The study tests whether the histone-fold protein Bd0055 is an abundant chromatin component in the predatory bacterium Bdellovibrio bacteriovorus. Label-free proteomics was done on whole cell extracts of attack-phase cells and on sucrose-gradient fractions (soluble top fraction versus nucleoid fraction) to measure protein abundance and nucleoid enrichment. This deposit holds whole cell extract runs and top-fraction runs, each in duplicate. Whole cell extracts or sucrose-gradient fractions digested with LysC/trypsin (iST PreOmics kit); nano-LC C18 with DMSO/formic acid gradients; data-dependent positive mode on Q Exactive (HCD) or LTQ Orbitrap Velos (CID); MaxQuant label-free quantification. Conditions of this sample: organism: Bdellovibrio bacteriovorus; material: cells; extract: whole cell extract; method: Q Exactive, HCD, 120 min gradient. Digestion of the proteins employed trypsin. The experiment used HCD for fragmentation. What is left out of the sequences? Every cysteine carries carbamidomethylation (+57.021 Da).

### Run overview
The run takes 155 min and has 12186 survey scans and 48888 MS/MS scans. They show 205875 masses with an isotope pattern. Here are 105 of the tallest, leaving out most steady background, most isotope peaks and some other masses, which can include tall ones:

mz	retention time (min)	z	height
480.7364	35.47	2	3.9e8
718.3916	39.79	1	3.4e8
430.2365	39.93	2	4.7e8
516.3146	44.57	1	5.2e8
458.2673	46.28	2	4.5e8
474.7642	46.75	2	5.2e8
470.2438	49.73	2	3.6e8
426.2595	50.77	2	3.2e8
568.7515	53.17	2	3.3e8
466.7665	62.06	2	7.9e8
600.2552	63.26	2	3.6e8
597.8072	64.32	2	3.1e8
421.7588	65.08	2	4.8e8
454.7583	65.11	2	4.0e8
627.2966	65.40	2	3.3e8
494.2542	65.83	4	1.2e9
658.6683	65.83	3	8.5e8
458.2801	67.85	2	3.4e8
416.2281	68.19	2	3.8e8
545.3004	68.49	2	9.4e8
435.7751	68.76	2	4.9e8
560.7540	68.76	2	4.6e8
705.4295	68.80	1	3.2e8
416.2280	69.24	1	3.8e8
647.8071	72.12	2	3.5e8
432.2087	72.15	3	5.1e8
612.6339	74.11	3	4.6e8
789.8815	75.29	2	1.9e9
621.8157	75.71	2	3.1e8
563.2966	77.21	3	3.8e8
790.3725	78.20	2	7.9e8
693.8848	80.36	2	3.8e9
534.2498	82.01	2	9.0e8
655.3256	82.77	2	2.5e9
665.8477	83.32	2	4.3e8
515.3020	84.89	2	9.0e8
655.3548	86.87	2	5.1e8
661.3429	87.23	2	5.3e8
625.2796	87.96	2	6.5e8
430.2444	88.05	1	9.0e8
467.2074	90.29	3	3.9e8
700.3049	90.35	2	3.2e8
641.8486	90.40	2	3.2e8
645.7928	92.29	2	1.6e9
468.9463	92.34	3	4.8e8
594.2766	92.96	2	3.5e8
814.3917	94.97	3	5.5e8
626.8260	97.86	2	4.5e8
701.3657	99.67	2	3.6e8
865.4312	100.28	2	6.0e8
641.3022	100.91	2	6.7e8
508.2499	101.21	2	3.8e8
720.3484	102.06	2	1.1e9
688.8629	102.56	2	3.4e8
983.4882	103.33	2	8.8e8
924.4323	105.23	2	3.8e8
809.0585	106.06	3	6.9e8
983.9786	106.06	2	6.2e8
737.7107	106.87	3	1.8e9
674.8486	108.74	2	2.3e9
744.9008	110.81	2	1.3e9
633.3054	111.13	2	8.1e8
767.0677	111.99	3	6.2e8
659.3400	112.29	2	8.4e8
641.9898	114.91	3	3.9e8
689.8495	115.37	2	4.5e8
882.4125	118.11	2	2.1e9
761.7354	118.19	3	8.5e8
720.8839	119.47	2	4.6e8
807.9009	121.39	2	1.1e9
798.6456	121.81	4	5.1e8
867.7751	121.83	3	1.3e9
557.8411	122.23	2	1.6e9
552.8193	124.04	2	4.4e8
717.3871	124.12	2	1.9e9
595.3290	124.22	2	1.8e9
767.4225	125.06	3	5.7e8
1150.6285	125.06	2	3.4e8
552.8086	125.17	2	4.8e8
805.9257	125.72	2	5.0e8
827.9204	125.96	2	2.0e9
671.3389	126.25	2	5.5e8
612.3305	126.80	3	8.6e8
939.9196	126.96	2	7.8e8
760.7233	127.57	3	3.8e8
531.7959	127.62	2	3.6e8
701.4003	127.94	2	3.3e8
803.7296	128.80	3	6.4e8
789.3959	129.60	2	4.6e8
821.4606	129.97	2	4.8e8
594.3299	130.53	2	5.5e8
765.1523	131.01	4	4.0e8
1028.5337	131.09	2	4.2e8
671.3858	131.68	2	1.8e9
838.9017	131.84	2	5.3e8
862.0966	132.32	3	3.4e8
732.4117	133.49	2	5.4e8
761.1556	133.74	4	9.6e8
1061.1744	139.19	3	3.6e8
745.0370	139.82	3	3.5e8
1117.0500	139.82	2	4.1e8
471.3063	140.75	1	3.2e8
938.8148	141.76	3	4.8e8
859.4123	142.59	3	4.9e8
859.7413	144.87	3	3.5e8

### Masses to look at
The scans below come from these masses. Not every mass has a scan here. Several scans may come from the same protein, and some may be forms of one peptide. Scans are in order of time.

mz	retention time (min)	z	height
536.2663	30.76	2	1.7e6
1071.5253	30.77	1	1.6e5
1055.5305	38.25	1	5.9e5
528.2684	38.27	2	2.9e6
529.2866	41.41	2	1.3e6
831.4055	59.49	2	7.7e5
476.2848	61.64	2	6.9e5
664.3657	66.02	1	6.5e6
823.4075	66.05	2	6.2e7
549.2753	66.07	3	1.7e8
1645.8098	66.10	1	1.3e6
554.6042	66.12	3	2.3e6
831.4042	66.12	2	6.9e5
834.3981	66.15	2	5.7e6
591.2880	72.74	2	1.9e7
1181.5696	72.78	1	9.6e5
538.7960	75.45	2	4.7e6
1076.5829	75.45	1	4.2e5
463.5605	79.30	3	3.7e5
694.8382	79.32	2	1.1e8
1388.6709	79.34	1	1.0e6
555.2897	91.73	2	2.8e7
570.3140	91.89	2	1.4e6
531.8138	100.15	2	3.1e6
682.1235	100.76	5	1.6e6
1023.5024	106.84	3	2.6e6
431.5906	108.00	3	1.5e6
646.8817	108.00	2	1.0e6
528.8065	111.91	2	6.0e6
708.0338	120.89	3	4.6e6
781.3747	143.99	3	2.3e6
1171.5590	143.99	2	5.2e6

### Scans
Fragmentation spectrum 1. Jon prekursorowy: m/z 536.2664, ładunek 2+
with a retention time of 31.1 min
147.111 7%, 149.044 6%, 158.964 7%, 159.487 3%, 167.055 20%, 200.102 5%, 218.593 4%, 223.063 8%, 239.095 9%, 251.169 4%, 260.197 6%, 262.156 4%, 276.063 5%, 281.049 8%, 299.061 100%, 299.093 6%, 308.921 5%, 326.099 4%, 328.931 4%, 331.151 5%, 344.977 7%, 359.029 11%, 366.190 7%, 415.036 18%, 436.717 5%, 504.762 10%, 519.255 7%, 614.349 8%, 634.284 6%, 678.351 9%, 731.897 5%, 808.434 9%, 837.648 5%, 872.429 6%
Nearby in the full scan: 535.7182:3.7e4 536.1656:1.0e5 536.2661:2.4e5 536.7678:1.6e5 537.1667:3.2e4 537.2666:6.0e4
Labelled peaks:
| m/z | ion |
|---|---|
| 147.11 | y1 |
| 260.20 | y2 |
| 678.35 | y6 |
| 872.43 | y8 |
| 436.72 | y8(2+) |
| 200.10 | b2 |
| 519.26 | y4-NH3 |
| 614.35 | y6-CH4SO |
| 808.43 | y8-CH4SO |
Peptide: AQGHAAEM(+15.99)LK
ID confidence: probable
Protein: thioredoxin-dependent peroxiredoxin (bcp, Q6MM40)

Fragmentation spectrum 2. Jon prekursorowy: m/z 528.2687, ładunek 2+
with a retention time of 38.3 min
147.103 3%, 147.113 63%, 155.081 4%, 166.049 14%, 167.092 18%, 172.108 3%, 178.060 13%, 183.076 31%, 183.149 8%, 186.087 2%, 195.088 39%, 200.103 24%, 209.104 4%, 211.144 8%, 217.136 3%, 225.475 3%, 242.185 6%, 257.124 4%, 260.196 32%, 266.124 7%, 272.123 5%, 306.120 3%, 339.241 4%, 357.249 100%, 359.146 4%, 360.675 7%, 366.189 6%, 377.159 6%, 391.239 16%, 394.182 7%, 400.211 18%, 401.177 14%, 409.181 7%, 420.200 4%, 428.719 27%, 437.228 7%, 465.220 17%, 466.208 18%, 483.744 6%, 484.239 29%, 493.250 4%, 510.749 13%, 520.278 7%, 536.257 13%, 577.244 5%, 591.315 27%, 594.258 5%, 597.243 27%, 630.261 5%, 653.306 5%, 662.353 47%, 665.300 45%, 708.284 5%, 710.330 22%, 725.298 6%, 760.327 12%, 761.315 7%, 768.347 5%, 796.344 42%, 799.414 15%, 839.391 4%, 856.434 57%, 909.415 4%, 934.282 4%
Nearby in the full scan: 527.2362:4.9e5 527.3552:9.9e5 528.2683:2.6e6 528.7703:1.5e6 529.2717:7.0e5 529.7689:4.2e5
Compared with scan 1, the neutral mass is about 16.00 Da lighter. Recurring here: that scan's b2, y1 and y2. Shifted by that mass, divided by the ion's charge: that scan's y6 to 662.35, y8 to 856.43, y8(2+) to 428.72.
Labelled peaks:
| m/z | ion |
|---|---|
| 147.11 | y1 |
| 260.20 | y2 |
| 391.24 | y3 |
| 520.28 | y4 |
| 591.32 | y5 |
| 662.35 | y6 |
| 799.41 | y7 |
| 400.21 | y7(2+) |
| 856.43 | y8 |
| 428.72 | y8(2+) |
| 200.10 | b2 |
| 257.12 | b3 |
| 394.18 | b4 |
| 465.22 | b5 |
| 536.26 | b6 |
| 665.30 | b7 |
| 796.34 | b8 |
| 909.42 | b9 |
| 242.19 | y2-H2O |
| 483.74 | y9-H2O(2+) |
| 484.24 | y9-NH3(2+) |
| 183.08 | b2-NH3 |
| 377.16 | b4-NH3 |
| 172.11 | a2 |
| 366.19 | a4 |
| 437.23 | a5 |
| 768.35 | a8 |
| 167.09 | internal GH-CO |
| 186.09 | internal QG |
| 195.09 | internal GH |
| 209.10 | internal HA |
| 266.12 | internal GHA |
| 272.12 | internal AAE |
| 409.18 | internal HAAE |
Peptide: AQGHAAEMLK
ID confidence: secure
Protein: thioredoxin-dependent peroxiredoxin (bcp, Q6MM40)

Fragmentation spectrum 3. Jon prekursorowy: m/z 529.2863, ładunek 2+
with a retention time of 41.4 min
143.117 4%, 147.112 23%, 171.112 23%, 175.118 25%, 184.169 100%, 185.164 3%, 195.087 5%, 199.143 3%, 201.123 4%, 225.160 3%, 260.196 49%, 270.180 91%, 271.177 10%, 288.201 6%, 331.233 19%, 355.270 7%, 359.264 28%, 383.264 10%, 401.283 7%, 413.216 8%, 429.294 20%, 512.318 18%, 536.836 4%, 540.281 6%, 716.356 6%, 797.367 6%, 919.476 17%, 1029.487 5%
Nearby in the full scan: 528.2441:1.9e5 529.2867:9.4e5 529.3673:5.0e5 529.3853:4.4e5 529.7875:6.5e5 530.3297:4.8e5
Labelled peaks: none
Peptide: unassigned

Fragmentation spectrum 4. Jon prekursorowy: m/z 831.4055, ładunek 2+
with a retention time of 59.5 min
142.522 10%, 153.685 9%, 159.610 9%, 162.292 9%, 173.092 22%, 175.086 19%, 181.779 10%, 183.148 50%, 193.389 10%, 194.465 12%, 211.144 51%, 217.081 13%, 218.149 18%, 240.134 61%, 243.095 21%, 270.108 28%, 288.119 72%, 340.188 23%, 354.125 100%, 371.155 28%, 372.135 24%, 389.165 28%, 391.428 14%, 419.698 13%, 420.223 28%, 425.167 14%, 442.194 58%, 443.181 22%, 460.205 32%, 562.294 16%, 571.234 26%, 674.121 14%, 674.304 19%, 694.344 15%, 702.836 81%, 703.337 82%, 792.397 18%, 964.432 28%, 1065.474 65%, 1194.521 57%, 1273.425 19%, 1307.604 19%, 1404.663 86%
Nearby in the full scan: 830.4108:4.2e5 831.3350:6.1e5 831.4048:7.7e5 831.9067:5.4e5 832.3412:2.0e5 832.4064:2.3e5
Labelled peaks:
| m/z | ion |
|---|---|
| 218.15 | y2 |
| 420.22 | y3 |
| 562.29 | y5 |
| 792.40 | y7 |
| 964.43 | y9 |
| 1065.47 | y10 |
| 1194.52 | y11 |
| 1307.60 | y12 |
| 1404.66 | y13 |
| 702.84 | y13(2+) |
| 674.30 | y6-NH3 |
| 240.13 | b2-H2O |
| 270.11 | internal ETG-H2O |
| 288.12 | internal ETG |
| 340.19 | internal PLE |
| 703.34 | y13(2+) M+1 |
Peptide: EKPLETGDTEAAW(+15.99)AK
ID confidence: probable
Protein: Peptidoglycan-associated lipoprotein (pal, Q6MQ51)

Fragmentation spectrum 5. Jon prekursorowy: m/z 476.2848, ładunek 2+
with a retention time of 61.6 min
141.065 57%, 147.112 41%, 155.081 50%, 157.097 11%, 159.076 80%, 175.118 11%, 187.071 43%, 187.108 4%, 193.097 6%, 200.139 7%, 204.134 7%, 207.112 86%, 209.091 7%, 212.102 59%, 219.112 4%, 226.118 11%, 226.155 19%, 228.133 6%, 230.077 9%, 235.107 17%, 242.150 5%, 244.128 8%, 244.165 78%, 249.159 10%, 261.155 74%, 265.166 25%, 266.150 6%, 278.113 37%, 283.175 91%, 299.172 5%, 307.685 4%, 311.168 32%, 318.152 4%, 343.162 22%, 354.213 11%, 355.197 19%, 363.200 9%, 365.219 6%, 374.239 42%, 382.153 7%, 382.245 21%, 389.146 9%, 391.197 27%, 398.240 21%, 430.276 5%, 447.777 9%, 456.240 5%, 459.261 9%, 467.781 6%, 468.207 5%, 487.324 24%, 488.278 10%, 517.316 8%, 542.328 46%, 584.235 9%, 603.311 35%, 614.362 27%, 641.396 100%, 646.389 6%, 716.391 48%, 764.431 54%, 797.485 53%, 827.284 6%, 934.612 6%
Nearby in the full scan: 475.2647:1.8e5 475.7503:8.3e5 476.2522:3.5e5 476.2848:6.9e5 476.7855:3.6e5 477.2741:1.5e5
Labelled peaks:
| m/z | ion |
|---|---|
| 147.11 | y1 |
| 244.17 | y2 |
| 542.33 | y5 |
| 641.40 | y6 |
| 797.49 | y8 |
| 447.78 | y9(2+) |
| 155.08 | b2 |
| 212.10 | b3 |
| 311.17 | b4 |
| 226.16 | y2-H2O |
| 354.21 | y3-H2O |
| 355.20 | y3-NH3 |
| 283.18 | a4 |
| 299.17 | internal GLQ |
| 398.24 | internal VGLQ |
Peptide: GPGVVGLQPK
ID confidence: secure
Protein: Protein ApaG (apaG, Q6MK56)

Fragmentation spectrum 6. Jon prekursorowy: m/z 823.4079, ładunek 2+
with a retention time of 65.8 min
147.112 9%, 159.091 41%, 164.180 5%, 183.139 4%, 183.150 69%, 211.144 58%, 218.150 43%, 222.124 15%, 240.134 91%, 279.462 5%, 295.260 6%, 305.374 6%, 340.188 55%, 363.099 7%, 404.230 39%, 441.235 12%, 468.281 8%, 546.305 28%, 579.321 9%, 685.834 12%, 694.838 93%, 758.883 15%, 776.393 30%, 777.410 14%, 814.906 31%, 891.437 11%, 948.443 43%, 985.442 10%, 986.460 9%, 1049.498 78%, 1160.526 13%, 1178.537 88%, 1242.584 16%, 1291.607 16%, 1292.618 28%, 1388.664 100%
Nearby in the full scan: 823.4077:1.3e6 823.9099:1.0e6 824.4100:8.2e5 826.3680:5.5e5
Against scan 4, the neutral mass is about 16.00 Da lighter. The peaks in common include that scan's y2. Moved by the same mass: that scan's y3 to 404.23, y5 to 546.31, y7 to 776.39, y9 to 948.44, y10 to 1049.50.
Labelled peaks:
| m/z | ion |
|---|---|
| 147.11 | y1 |
| 218.15 | y2 |
| 404.23 | y3 |
| 546.31 | y5 |
| 776.39 | y7 |
| 948.44 | y9 |
| 1049.50 | y10 |
| 1178.54 | y11 |
| 1291.61 | y12 |
| 1388.66 | y13 |
| 694.84 | y13(2+) |
| 758.88 | y14(2+) |
| 468.28 | b4 |
| 1242.58 | b12 |
| 1160.53 | y11-H2O |
| 685.83 | y13-H2O(2+) |
| 240.13 | b2-H2O |
| 579.32 | b5-H2O |
| 814.91 | prec-NH3(2+) |
| 183.15 | internal PL-CO |
| 211.14 | internal PL |
| 340.19 | internal PLE |
| 441.24 | internal PLET |
| 159.09 | imm. W |
Peptide: EKPLETGDTEAAWAK
ID confidence: secure
Protein: Peptidoglycan-associated lipoprotein (pal, Q6MQ51)

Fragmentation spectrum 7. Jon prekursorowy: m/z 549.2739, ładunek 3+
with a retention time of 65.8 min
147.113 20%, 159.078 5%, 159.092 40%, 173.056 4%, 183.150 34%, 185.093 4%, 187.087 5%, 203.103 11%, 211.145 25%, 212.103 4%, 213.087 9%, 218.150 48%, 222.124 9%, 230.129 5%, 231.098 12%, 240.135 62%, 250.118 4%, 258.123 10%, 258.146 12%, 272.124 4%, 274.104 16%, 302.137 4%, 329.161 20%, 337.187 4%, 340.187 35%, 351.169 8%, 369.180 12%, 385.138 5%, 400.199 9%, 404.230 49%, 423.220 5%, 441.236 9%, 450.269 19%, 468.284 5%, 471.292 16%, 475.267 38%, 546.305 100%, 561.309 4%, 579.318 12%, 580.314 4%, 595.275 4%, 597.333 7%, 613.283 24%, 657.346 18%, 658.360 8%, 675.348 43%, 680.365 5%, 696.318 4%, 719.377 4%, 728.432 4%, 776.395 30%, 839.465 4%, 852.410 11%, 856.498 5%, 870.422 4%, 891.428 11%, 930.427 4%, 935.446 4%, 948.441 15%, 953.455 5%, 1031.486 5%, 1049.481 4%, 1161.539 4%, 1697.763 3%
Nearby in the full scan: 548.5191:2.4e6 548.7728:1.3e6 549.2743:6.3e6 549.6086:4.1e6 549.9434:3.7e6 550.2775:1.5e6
Same neutral mass as scan 6, at another charge and at about the same time. Shared peaks include scan 6's b4, y1, y2, y3, y5, y7, y9 and y10.
Labelled peaks:
| m/z | ion |
|---|---|
| 147.11 | y1 |
| 218.15 | y2 |
| 404.23 | y3 |
| 475.27 | y4 |
| 546.31 | y5 |
| 675.35 | y6 |
| 776.40 | y7 |
| 891.43 | y8 |
| 948.44 | y9 |
| 1049.48 | y10 |
| 258.15 | b2 |
| 468.28 | b4 |
| 870.42 | b8 |
| 930.43 | y9-H2O |
| 1031.49 | y10-H2O |
| 240.14 | b2-H2O |
| 337.19 | b3-H2O |
| 450.27 | b4-H2O |
| 579.32 | b5-H2O |
| 680.37 | b6-H2O |
| 852.41 | b8-H2O |
| 953.46 | b9-H2O |
| 613.28 | b12-NH3(2+) |
| 159.08 | internal TG |
| 173.06 | internal GD |
| 183.15 | internal PL-CO |
| 203.10 | internal ET-CO |
| 211.15 | internal PL |
| 213.09 | internal ET-H2O |
| 230.13 | internal AW-CO |
| 231.10 | internal ET |
| 258.12 | internal AW |
| 272.12 | internal EAA |
| 274.10 | internal TGD |
| 302.14 | internal TEA |
| 329.16 | internal AAW |
| 340.19 | internal PLE |
| 400.20 | internal AAWA |
| 441.24 | internal PLET |
| 159.09 | imm. W |
Peptide: EKPLETGDTEAAWAK
ID confidence: secure
Protein: Peptidoglycan-associated lipoprotein (pal, Q6MQ51)

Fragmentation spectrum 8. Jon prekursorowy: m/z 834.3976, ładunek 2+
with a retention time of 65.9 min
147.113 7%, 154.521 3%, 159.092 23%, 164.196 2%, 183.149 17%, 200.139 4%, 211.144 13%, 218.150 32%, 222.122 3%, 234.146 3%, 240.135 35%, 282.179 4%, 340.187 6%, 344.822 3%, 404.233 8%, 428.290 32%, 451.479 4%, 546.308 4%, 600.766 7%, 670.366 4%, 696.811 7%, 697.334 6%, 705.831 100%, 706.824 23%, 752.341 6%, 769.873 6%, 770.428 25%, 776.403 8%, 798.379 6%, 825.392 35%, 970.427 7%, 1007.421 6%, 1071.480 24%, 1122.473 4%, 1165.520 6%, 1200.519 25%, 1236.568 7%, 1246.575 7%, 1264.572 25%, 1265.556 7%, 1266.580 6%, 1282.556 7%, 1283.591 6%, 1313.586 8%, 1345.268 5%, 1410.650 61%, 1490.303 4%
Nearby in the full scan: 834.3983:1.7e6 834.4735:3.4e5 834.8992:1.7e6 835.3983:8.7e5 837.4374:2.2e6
Against scan 6, the neutral mass is about 21.98 Da heavier. The peaks in common include that scan's y1, y2, y3 and y5. Shifted by that mass: that scan's b12 to 1264.57, y7 to 798.38, y9 to 970.43, y10 to 1071.48, y11 to 1200.52.
Labelled peaks:
| m/z | ion |
|---|---|
| 147.11 | y1 |
| 218.15 | y2 |
| 404.23 | y3 |
| 546.31 | y5 |
| 697.33 | y6 |
| 798.38 | y7 |
| 970.43 | y9 |
| 1071.48 | y10 |
| 1200.52 | y11 |
| 600.77 | y11(2+) |
| 1313.59 | y12 |
| 1410.65 | y13 |
| 705.83 | y13(2+) |
| 769.87 | y14(2+) |
| 1122.47 | b10 |
| 1264.57 | b12 |
| 200.14 | y2-H2O |
| 696.81 | y13-H2O(2+) |
| 240.14 | b2-H2O |
| 1246.58 | b12-H2O |
| 752.34 | b14-H2O(2+) |
| 1236.57 | a12 |
| 825.39 | prec-H2O(2+) |
| 183.15 | internal PL-CO |
| 211.14 | internal PL |
| 340.19 | internal PLE |
| 159.09 | imm. W |
Peptide: EKPLETGDTEAAWAK plus a sodium ion in place of a proton (+21.982 Da), site not determined
ID confidence: probable
Protein: Peptidoglycan-associated lipoprotein (pal, Q6MQ51)

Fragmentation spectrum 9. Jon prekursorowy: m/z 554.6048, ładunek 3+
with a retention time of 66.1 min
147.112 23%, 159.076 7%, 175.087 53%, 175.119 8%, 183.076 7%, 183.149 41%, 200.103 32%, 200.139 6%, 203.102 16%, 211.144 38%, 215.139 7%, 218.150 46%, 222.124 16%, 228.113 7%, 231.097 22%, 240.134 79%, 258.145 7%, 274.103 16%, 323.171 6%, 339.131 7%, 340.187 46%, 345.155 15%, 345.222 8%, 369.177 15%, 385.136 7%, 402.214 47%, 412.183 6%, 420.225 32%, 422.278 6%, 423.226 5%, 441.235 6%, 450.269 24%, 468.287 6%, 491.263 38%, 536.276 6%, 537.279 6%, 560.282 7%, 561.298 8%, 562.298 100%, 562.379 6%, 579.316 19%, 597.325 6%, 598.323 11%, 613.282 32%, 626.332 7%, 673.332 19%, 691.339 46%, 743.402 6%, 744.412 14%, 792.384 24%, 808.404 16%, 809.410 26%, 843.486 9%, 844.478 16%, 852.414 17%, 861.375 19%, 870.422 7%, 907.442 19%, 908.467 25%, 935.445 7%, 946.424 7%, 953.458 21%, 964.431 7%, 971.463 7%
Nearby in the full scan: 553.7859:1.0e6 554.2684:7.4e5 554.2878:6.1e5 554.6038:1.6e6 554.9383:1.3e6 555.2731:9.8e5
The same neutral mass as scan 4, at another charge, but 7 min later. The peaks in common include that scan's y2, y3, y5, y7 and y9.
Labelled peaks:
| m/z | ion |
|---|---|
| 147.11 | y1 |
| 218.15 | y2 |
| 420.23 | y3 |
| 491.26 | y4 |
| 562.30 | y5 |
| 691.34 | y6 |
| 792.38 | y7 |
| 964.43 | y9 |
| 258.15 | b2 |
| 468.29 | b4 |
| 597.33 | b5 |
| 870.42 | b8 |
| 971.46 | b9 |
| 200.14 | y2-H2O |
| 402.21 | y3-H2O |
| 673.33 | y6-H2O |
| 946.42 | y9-H2O |
| 240.13 | b2-H2O |
| 450.27 | b4-H2O |
| 579.32 | b5-H2O |
| 852.41 | b8-H2O |
| 953.46 | b9-H2O |
| 613.28 | b12-NH3(2+) |
| 159.08 | internal TG |
| 183.15 | internal PL-CO |
| 203.10 | internal ET-CO |
| 211.14 | internal PL |
| 231.10 | internal ET |
| 274.10 | internal TGD |
| 340.19 | internal PLE |
| 345.16 | internal AAW(+15.99) |
| 441.24 | internal PLET |
Peptide: EKPLETGDTEAAW(+15.99)AK
ID confidence: probable
Protein: Peptidoglycan-associated lipoprotein (pal, Q6MQ51)

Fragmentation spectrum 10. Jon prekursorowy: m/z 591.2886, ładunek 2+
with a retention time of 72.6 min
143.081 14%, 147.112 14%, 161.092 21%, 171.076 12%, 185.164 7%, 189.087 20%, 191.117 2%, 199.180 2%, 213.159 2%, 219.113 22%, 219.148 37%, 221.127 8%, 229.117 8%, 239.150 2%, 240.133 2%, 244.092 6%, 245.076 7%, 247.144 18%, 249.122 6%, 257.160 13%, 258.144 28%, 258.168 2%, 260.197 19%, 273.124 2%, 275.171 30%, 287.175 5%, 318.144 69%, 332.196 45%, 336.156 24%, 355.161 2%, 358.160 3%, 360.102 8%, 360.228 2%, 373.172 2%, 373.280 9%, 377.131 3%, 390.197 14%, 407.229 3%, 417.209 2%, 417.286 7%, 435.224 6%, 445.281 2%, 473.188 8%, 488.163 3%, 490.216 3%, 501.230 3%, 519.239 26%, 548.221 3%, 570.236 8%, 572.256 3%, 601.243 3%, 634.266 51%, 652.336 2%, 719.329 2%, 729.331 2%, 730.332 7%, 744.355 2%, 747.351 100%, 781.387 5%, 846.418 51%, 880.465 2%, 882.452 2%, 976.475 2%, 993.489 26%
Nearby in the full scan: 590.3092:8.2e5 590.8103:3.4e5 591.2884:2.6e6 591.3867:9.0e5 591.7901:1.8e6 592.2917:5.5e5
Labelled peaks:
| m/z | ion |
|---|---|
| 147.11 | y1 |
| 275.17 | y2 |
| 390.20 | y3 |
| 519.24 | y4 |
| 634.27 | y5 |
| 747.35 | y6 |
| 846.42 | y7 |
| 993.49 | y8 |
| 189.09 | b2 |
| 336.16 | b3 |
| 435.22 | b4 |
| 257.16 | y2-H2O |
| 258.14 | y2-NH3 |
| 373.17 | y3-NH3 |
| 501.23 | y4-H2O |
| 171.08 | b2-H2O |
| 318.14 | b3-H2O |
| 417.21 | b4-H2O |
| 161.09 | a2 |
| 407.23 | a4 |
| 185.16 | internal VI-CO |
| 213.16 | internal VI |
| 219.15 | internal FV-CO |
| 221.13 | internal TF-CO |
| 229.12 | internal ID |
| 244.09 | internal DQ |
| 245.08 | internal DE |
| 247.14 | internal FV |
| 249.12 | internal TF |
| 358.16 | internal IDE |
| 360.10 | internal DED |
| 360.23 | internal FVI |
| 473.19 | internal IDED |
| 488.16 | internal DEDQ |
Peptide: STFVIDEDQK
ID confidence: secure
Protein: thioredoxin-dependent peroxiredoxin (bcp, Q6MM40)

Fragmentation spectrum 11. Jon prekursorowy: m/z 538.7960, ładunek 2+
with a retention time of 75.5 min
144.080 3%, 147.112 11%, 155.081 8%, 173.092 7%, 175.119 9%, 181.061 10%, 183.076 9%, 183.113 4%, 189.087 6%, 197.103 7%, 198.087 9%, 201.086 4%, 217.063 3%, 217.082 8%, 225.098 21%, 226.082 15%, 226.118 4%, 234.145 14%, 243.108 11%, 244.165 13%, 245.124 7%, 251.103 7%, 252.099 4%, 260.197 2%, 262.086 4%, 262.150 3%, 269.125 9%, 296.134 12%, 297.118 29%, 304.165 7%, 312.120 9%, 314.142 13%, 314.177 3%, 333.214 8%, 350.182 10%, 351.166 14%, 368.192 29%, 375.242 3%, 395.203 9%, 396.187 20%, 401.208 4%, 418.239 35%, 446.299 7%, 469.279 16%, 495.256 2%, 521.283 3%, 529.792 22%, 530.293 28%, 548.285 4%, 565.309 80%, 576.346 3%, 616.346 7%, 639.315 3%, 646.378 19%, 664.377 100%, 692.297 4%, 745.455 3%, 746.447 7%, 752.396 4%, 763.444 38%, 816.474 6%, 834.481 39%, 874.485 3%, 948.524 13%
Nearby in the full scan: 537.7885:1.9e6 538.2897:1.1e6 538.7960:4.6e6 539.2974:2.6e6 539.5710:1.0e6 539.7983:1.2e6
Labelled peaks:
| m/z | ion |
|---|---|
| 175.12 | y1 |
| 262.15 | y2 |
| 418.24 | y4 |
| 565.31 | y5 |
| 664.38 | y6 |
| 763.44 | y7 |
| 834.48 | y8 |
| 948.52 | y9 |
| 243.11 | b2 |
| 314.14 | b3 |
| 245.12 | y2-NH3 |
| 548.29 | y5-NH3 |
| 816.47 | y8-H2O |
| 225.10 | b2-H2O |
| 226.08 | b2-NH3 |
| 296.13 | b3-H2O |
| 297.12 | b3-NH3 |
| 395.20 | b4-H2O |
| 396.19 | b4-NH3 |
| 495.26 | b5-NH3 |
| 529.79 | prec-H2O(2+) |
| 304.17 | internal VFG |
| 530.29 | prec-H2O(2+) M+1 |
Peptide: QNAVVFGVSR
ID confidence: secure
Protein: thioredoxin-dependent peroxiredoxin (bcp, Q6MM40)

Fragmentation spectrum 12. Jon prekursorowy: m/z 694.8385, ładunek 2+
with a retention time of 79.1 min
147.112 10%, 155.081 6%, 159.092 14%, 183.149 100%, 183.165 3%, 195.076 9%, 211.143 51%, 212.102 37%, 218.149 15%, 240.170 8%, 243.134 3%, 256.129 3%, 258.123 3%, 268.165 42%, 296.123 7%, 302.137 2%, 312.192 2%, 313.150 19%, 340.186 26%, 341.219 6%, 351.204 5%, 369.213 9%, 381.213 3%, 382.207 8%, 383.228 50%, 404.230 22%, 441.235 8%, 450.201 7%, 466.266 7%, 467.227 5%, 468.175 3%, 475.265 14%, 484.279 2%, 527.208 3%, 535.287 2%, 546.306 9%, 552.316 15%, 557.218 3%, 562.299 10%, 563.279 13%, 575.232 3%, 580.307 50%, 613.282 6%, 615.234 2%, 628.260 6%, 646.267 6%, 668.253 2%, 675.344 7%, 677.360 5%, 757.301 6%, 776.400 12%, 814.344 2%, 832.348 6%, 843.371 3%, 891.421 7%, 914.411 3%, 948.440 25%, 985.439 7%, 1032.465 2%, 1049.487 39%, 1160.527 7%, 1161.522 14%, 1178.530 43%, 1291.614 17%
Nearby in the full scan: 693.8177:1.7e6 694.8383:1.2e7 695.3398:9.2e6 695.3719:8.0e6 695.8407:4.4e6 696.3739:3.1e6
Compared with scan 7, the neutral mass is about 257.14 Da lighter. The peaks in common include that scan's y2, y3, y4, y5, y6, y8, y9 and y10. Moved by the same mass: scan 7's b4 to 211.14 (b2 here), b8 to 613.28 (b6 here).
Labelled peaks:
| m/z | ion |
|---|---|
| 147.11 | y1 |
| 218.15 | y2 |
| 404.23 | y3 |
| 475.27 | y4 |
| 546.31 | y5 |
| 675.34 | y6 |
| 891.42 | y8 |
| 948.44 | y9 |
| 1049.49 | y10 |
| 1178.53 | y11 |
| 1291.61 | y12 |
| 211.14 | b2 |
| 340.19 | b3 |
| 441.24 | b4 |
| 613.28 | b6 |
| 843.37 | b8 |
| 914.41 | b9 |
| 985.44 | b10 |
| 1032.47 | y10-NH3 |
| 1160.53 | y11-H2O |
| 183.15 | a2 |
| 312.19 | a3 |
| 243.13 | internal LE |
| 258.12 | internal AW |
| 302.14 | internal TEA |
| 159.09 | imm. W |
Peptide: PLETGDTEAAWAK
ID confidence: secure
Protein: Peptidoglycan-associated lipoprotein (pal, Q6MQ51)

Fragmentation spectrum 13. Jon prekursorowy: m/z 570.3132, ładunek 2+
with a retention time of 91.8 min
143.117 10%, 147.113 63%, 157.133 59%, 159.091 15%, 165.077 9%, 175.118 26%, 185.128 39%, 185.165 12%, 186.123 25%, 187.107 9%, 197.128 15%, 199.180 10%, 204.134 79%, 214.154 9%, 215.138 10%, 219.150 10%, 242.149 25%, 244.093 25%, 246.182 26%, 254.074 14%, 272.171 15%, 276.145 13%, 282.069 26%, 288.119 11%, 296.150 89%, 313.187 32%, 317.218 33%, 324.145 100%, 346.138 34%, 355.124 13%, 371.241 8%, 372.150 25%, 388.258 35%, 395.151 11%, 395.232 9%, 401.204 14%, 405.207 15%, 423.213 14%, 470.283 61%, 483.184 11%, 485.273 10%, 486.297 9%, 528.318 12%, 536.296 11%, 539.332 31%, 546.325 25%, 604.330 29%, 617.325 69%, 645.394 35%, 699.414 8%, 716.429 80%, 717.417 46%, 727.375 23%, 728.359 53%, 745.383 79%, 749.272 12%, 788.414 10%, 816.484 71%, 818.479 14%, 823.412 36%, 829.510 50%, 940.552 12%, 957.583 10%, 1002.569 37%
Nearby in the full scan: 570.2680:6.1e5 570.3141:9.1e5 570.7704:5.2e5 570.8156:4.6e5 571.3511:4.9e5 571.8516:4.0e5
Labelled peaks:
| m/z | ion |
|---|---|
| 147.11 | y1 |
| 204.13 | y2 |
| 317.22 | y3 |
| 388.26 | y4 |
| 604.33 | y6 |
| 717.42 | y7 |
| 816.48 | y8 |
| 1002.57 | y9 |
| 324.15 | b2 |
| 423.21 | b3 |
| 536.30 | b4 |
| 823.41 | b7 |
| 186.12 | y2-H2O |
| 187.11 | y2-NH3 |
| 485.27 | y5-H2O |
| 699.41 | y7-H2O |
| 405.21 | b3-H2O |
| 296.15 | a2 |
| 242.15 | internal ALG |
| 288.12 | internal TDA |
| 401.20 | internal ITDA |
| 159.09 | imm. W |
Peptide: HWVITDALGK
ID confidence: secure
Protein: Protein ApaG (apaG, Q6MK56)

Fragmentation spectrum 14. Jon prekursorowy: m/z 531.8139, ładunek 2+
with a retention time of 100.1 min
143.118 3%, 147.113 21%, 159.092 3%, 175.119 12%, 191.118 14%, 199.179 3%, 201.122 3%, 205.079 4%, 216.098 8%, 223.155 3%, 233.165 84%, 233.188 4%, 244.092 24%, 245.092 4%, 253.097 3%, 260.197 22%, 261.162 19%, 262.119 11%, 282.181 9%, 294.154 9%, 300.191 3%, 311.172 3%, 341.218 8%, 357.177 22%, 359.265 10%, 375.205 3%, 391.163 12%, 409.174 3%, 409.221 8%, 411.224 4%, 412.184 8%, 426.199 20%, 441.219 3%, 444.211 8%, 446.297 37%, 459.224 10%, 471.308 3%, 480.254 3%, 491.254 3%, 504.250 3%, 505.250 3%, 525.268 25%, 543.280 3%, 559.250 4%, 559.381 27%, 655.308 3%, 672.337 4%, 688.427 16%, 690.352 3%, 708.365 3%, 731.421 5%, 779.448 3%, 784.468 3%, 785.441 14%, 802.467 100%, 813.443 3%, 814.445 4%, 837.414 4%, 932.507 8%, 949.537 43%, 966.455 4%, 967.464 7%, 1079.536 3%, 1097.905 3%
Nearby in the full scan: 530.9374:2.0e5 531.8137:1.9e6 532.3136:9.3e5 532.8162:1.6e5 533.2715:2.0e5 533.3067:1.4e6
Labelled peaks:
| m/z | ion |
|---|---|
| 147.11 | y1 |
| 260.20 | y2 |
| 359.27 | y3 |
| 446.30 | y4 |
| 559.38 | y5 |
| 688.43 | y6 |
| 802.47 | y7 |
| 949.54 | y8 |
| 261.16 | b2 |
| 375.21 | b3 |
| 504.25 | b4 |
| 785.44 | y7-NH3 |
| 932.51 | y8-NH3 |
| 233.17 | a2 |
| 201.12 | internal IS |
| 216.10 | internal NE-CO |
| 244.09 | internal NE |
| 262.12 | internal FN |
| 282.18 | internal ISV-H2O |
| 300.19 | internal ISV |
| 357.18 | internal NEI |
| 391.16 | internal FNE |
| 444.21 | internal NEIS |
Peptide: IFNEISVIK
ID confidence: secure
Protein: Release factor glutamine methyltransferase (hemK, Q6MRK8)

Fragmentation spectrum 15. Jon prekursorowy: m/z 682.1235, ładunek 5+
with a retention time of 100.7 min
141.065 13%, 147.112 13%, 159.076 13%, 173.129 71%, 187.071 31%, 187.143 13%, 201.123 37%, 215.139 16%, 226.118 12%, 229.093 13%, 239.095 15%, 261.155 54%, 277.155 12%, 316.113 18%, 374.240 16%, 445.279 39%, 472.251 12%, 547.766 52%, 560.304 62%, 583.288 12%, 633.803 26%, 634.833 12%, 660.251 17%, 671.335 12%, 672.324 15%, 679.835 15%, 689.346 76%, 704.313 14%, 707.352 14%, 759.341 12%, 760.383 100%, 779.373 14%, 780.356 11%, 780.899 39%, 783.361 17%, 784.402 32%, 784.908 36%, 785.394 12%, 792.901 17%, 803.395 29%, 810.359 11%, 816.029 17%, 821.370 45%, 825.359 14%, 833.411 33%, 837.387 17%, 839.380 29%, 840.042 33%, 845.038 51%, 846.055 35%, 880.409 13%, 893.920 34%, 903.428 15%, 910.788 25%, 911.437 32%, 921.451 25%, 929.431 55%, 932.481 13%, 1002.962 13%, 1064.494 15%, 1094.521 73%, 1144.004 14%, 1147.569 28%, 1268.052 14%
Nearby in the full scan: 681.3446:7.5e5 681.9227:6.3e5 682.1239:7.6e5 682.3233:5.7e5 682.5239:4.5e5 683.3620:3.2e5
Labelled peaks: none
Peptide: unknown

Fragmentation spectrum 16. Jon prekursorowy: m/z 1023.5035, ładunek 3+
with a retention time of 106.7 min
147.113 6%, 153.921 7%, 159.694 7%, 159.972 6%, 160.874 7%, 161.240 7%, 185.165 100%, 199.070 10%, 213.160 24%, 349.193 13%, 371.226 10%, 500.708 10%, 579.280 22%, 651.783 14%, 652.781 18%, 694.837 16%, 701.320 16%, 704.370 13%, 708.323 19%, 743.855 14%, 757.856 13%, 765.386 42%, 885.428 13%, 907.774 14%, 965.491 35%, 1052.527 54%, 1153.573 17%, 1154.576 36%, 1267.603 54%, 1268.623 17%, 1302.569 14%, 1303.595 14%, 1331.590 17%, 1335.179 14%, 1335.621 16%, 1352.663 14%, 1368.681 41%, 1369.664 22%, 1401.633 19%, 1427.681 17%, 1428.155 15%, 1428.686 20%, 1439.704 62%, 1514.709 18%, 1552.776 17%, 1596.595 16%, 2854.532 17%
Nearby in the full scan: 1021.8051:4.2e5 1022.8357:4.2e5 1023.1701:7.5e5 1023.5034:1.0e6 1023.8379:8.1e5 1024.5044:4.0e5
Labelled peaks: none
Peptide: no peptide assigned

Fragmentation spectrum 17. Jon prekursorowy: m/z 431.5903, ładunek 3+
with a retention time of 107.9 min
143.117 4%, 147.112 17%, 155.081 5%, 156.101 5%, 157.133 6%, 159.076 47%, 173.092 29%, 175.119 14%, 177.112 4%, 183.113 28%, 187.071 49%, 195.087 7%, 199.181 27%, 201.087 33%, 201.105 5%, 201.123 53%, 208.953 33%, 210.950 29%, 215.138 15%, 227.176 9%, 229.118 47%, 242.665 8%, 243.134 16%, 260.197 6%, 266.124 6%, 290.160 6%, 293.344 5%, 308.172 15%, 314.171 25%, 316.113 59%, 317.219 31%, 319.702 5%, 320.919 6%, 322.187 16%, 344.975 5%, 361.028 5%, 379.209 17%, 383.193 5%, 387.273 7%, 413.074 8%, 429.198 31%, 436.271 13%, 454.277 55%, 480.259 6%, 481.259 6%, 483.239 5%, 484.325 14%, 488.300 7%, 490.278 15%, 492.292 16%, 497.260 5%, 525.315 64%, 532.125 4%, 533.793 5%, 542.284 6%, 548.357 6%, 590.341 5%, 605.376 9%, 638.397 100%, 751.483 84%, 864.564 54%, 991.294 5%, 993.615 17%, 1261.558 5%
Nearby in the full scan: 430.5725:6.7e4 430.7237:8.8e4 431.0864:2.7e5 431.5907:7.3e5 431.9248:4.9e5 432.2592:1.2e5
Labelled peaks:
| m/z | ion |
|---|---|
| 147.11 | y1 |
| 260.20 | y2 |
| 317.22 | y3 |
| 454.28 | y4 |
| 525.32 | y5 |
| 638.40 | y6 |
| 319.70 | y6(2+) |
| 751.48 | y7 |
| 864.56 | y8 |
| 993.62 | y9 |
| 590.34 | y11(2+) |
| 229.12 | b2 |
| 429.20 | b4 |
| 542.28 | b5 |
| 488.30 | y9-H2O(2+) |
| 201.12 | a2 |
| 159.08 | internal DA-CO |
| 173.09 | internal AE-CO |
| 187.07 | internal DA |
| 195.09 | internal HG |
| 199.18 | internal LL-CO |
| 201.09 | internal AE |
| 215.14 | internal EL-CO |
| 227.18 | internal LL |
| 243.13 | internal EL |
| 266.12 | internal AHG |
| 308.17 | internal HGL |
| 314.17 | internal AEL |
| 316.11 | internal DAE |
| 322.19 | internal LAH |
| 379.21 | internal LAHG |
Peptide: LDAELLLAHGLK
ID confidence: secure
Protein: Release factor glutamine methyltransferase (hemK, Q6MRK8)

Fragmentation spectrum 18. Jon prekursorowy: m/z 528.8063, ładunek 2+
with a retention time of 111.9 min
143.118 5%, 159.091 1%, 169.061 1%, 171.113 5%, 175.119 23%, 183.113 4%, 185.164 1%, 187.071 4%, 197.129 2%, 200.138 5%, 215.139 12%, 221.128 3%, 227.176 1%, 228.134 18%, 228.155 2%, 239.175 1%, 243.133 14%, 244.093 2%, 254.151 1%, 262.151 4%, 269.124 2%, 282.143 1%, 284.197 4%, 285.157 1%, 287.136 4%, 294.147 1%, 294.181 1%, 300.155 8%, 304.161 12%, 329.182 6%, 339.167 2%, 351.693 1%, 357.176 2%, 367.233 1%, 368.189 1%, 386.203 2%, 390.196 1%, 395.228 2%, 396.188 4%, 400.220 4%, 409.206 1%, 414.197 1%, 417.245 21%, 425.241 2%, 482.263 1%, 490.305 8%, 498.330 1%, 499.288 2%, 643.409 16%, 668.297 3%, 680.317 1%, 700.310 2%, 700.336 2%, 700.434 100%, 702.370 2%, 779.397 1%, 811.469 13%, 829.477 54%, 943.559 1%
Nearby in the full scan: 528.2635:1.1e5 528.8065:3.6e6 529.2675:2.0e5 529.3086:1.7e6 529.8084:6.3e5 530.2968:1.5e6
Labelled peaks:
| m/z | ion |
|---|---|
| 175.12 | y1 |
| 304.16 | y2 |
| 417.25 | y3 |
| 643.41 | y5 |
| 700.43 | y6 |
| 829.48 | y7 |
| 228.13 | b3 |
| 357.18 | b4 |
| 414.20 | b5 |
| 287.14 | y2-NH3 |
| 400.22 | y3-NH3 |
| 811.47 | y7-H2O |
| 339.17 | b4-H2O |
| 396.19 | b5-H2O |
| 200.14 | a3 |
| 329.18 | a4 |
| 386.20 | a5 |
| 143.12 | internal GL-CO |
| 169.06 | internal EG-H2O |
| 171.11 | internal GL |
| 187.07 | internal EG |
| 215.14 | internal LE-CO |
| 227.18 | internal LL |
| 243.13 | internal LE |
| 282.14 | internal GLE-H2O |
| 284.20 | internal GLL |
| 300.16 | internal GLE |
Peptide: GGLEGLLIER
ID confidence: secure
Protein: Rhodanese domain-containing protein (Bd0460, Q6MQK6)

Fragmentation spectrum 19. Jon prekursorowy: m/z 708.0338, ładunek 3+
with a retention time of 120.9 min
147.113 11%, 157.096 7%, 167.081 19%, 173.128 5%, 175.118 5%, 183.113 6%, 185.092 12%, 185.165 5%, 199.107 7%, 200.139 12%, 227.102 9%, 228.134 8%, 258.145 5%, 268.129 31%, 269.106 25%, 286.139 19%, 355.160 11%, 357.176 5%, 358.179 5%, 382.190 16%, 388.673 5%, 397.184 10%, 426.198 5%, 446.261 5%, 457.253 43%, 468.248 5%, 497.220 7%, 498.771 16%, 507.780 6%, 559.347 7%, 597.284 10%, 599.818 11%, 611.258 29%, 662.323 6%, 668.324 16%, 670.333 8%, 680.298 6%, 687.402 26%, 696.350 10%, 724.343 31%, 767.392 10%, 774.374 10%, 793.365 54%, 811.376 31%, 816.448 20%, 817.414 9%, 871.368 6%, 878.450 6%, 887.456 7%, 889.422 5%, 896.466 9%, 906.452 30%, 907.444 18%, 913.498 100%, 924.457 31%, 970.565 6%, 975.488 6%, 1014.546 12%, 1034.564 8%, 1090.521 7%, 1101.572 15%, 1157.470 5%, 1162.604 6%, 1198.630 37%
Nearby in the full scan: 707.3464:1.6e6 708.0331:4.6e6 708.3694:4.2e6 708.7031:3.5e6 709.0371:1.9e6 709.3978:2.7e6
Labelled peaks:
| m/z | ion |
|---|---|
| 147.11 | y1 |
| 446.26 | y4 |
| 559.35 | y5 |
| 687.40 | y7 |
| 816.45 | y8 |
| 913.50 | y9 |
| 457.25 | y9(2+) |
| 1014.55 | y10 |
| 507.78 | y10(2+) |
| 1101.57 | y11 |
| 1198.63 | y12 |
| 599.82 | y12(2+) |
| 269.11 | b2 |
| 382.19 | b3 |
| 497.22 | b4 |
| 611.26 | b5 |
| 724.34 | b6 |
| 811.38 | b7 |
| 924.46 | b8 |
| 896.47 | y9-NH3 |
| 498.77 | y10-H2O(2+) |
| 793.37 | b7-H2O |
| 397.18 | b7-H2O(2+) |
| 906.45 | b8-H2O |
| 696.35 | a6 |
| 157.10 | internal PS-CO |
| 167.08 | internal PS-H2O |
| 185.09 | internal PS |
| 199.11 | internal TP |
| 200.14 | internal NI-CO |
| 227.10 | internal PE |
| 228.13 | internal NI |
| 268.13 | internal PST-H2O |
| 286.14 | internal PST |
| 355.16 | internal PEGA |
| 468.25 | internal PEGAL |
| 597.28 | internal PEGALE |
Peptide: MHLDNISLPSTPEGALEAVK
ID confidence: secure
Protein: Rhodanese domain-containing protein (Bd0460, Q6MQK6)

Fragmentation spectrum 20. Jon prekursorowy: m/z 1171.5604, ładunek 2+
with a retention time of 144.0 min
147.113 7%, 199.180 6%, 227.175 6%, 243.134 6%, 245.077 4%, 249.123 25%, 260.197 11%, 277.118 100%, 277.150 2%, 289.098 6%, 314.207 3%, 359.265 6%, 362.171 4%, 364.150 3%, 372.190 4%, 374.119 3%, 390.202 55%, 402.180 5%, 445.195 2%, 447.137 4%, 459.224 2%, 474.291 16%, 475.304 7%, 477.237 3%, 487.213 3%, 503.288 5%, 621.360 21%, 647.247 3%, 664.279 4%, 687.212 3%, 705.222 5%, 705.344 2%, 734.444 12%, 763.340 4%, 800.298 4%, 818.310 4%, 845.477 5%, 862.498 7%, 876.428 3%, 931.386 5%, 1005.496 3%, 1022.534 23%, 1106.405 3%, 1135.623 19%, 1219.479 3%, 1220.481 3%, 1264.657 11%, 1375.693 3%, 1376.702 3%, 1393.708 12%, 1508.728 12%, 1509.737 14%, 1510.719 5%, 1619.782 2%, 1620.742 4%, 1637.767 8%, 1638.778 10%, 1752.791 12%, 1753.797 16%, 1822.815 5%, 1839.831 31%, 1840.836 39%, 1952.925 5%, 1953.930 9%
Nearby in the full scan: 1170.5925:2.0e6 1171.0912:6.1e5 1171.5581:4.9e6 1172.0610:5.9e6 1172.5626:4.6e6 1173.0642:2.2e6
Labelled peaks:
| m/z | ion |
|---|---|
| 147.11 | y1 |
| 260.20 | y2 |
| 359.27 | y3 |
| 474.29 | y4 |
| 621.36 | y5 |
| 734.44 | y6 |
| 862.50 | y7 |
| 1022.53 | y8 |
| 1135.62 | y9 |
| 1264.66 | y10 |
| 1393.71 | y11 |
| 1508.73 | y12 |
| 1637.77 | y13 |
| 1752.79 | y14 |
| 1839.83 | y15 |
| 1952.93 | y16 |
| 277.12 | b2 |
| 390.20 | b3 |
| 503.29 | b4 |
| 705.34 | b6 |
| 845.48 | y7-NH3 |
| 1375.69 | y11-H2O |
| 1620.74 | y13-NH3 |
| 1822.82 | y15-NH3 |
| 372.19 | b3-H2O |
| 249.12 | a2 |
| 199.18 | internal LL-CO |
| 227.18 | internal LL |
| 243.13 | internal EL |
| 245.08 | internal DE |
| 289.10 | internal CQ |
| 314.21 | internal LLS |
| 362.17 | internal FDV |
| 374.12 | internal EDE |
| 402.18 | internal LCQ |
| 445.20 | internal LSDE |
| 447.14 | internal SDED |
| 1376.70 | y11-H2O M+1 |
| 1509.74 | y12 M+1 |
| 1638.78 | y13 M+1 |
| 1753.80 | y14 M+1 |
| 1840.84 | y15 M+1 |
| 1953.93 | y16 M+1 |
Peptide: FELLSDEDEELCQLFDVIK
ID confidence: secure
Protein: thioredoxin-dependent peroxiredoxin (bcp, Q6MM40)

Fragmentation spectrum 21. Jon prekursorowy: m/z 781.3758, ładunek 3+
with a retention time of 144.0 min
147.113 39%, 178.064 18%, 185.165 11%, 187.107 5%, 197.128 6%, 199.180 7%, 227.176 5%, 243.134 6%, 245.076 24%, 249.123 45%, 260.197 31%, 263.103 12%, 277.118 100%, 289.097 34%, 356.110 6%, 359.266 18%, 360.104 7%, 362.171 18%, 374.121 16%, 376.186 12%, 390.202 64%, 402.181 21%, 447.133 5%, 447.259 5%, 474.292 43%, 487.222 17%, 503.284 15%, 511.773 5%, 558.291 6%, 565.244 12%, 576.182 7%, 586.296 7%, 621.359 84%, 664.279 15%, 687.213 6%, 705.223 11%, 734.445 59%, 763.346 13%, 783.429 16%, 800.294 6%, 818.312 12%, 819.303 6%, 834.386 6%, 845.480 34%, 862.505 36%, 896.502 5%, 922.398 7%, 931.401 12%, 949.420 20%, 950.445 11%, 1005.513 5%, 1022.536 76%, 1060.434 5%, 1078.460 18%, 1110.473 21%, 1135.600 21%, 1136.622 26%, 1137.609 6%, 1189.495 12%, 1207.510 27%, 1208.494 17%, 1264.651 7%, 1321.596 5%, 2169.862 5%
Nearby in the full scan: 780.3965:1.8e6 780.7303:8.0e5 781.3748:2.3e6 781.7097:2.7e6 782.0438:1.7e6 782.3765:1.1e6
Same neutral mass as scan 20, in a different charge state and at about the same time. Shared peaks include that scan's y3, y4, y5, y6, y7, y8, y9 and y10.
Labelled peaks:
| m/z | ion |
|---|---|
| 147.11 | y1 |
| 260.20 | y2 |
| 359.27 | y3 |
| 474.29 | y4 |
| 621.36 | y5 |
| 734.45 | y6 |
| 862.51 | y7 |
| 1022.54 | y8 |
| 511.77 | y8(2+) |
| 1135.60 | y9 |
| 1264.65 | y10 |
| 277.12 | b2 |
| 390.20 | b3 |
| 503.28 | b4 |
| 834.39 | b7 |
| 949.42 | b8 |
| 1078.46 | b9 |
| 1207.51 | b10 |
| 845.48 | y7-NH3 |
| 1005.51 | y8-NH3 |
| 931.40 | b8-H2O |
| 1060.43 | b9-H2O |
| 1189.50 | b10-H2O |
| 249.12 | a2 |
| 199.18 | internal LL-CO |
| 227.18 | internal LL |
| 243.13 | internal EL |
| 245.08 | internal DE |
| 263.10 | internal FD |
| 289.10 | internal CQ |
| 356.11 | internal EDE-H2O |
| 360.10 | internal DED |
| 362.17 | internal FDV |
| 374.12 | internal EDE |
| 376.19 | internal LFD |
| 402.18 | internal LCQ |
| 447.13 | internal SDED |
Peptide: FELLSDEDEELCQLFDVIK
ID confidence: secure
Protein: thioredoxin-dependent peroxiredoxin (bcp, Q6MM40)

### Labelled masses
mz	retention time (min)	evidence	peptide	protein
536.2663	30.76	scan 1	AQGHAAEM(+15.99)LK	bcp
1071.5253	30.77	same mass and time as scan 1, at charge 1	AQGHAAEM(+15.99)LK	bcp
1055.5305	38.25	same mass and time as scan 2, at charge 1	AQGHAAEMLK	bcp
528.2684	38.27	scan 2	AQGHAAEMLK	bcp
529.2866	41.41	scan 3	not assigned	-
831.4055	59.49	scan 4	EKPLETGDTEAAW(+15.99)AK	pal
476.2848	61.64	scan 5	GPGVVGLQPK	apaG
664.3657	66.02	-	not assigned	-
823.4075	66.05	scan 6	EKPLETGDTEAAWAK	pal
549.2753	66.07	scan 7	EKPLETGDTEAAWAK	pal
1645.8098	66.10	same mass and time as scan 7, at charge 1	EKPLETGDTEAAWAK	pal
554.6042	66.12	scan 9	EKPLETGDTEAAW(+15.99)AK	pal
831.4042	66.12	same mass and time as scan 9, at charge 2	EKPLETGDTEAAW(+15.99)AK	pal
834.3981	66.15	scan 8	EKPLETGDTEAAWAK and a sodium ion in place of a proton (+21.982 Da), position not fixed by the fragments	pal
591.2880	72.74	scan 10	STFVIDEDQK	bcp
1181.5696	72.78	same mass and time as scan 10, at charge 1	STFVIDEDQK	bcp
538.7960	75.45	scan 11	QNAVVFGVSR	bcp
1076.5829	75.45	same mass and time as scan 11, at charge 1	QNAVVFGVSR	bcp
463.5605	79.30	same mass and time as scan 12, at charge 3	PLETGDTEAAWAK	pal
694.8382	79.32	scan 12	PLETGDTEAAWAK	pal
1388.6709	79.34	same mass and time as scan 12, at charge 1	PLETGDTEAAWAK	pal
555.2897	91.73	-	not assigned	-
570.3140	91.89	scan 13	HWVITDALGK	apaG
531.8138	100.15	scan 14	IFNEISVIK	hemK
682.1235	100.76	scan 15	not assigned	-
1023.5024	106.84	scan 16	not assigned	-
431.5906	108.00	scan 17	LDAELLLAHGLK	hemK
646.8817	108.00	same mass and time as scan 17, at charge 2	LDAELLLAHGLK	hemK
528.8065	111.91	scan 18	GGLEGLLIER	Rhodanese domain-containing protein (Q6MQK6)
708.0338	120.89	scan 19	MHLDNISLPSTPEGALEAVK	Rhodanese domain-containing protein (Q6MQK6)
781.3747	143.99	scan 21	FELLSDEDEELCQLFDVIK	bcp
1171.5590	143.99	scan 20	FELLSDEDEELCQLFDVIK	bcp

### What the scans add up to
- Scans 1, 2, 10, 11, 20 and 21: 4 peptides of thioredoxin-dependent peroxiredoxin (bcp, Q6MM40). These scans cover residues 64-73, 90-108, 123-132 and 142-151 of its 156 residues.
- Scans 4, 6, 7, 8, 9 and 12: 2 peptides of Peptidoglycan-associated lipoprotein (pal, Q6MQ51). These scans cover residues 144-158 of its 168 residues.
- Scans 5 and 13: 2 peptides of Protein ApaG (apaG, Q6MK56). These scans cover residues 51-60 and 66-75 of its 127 residues.
- Scans 14 and 17: 2 peptides of Release factor glutamine methyltransferase (hemK, Q6MRK8). These scans cover residues 24-35 and 270-278 of its 293 residues.
- Scans 18 and 19: 2 peptides of Rhodanese domain-containing protein (Bd0460, Q6MQK6). These scans cover residues 41-60 and 100-109 of its 111 residues.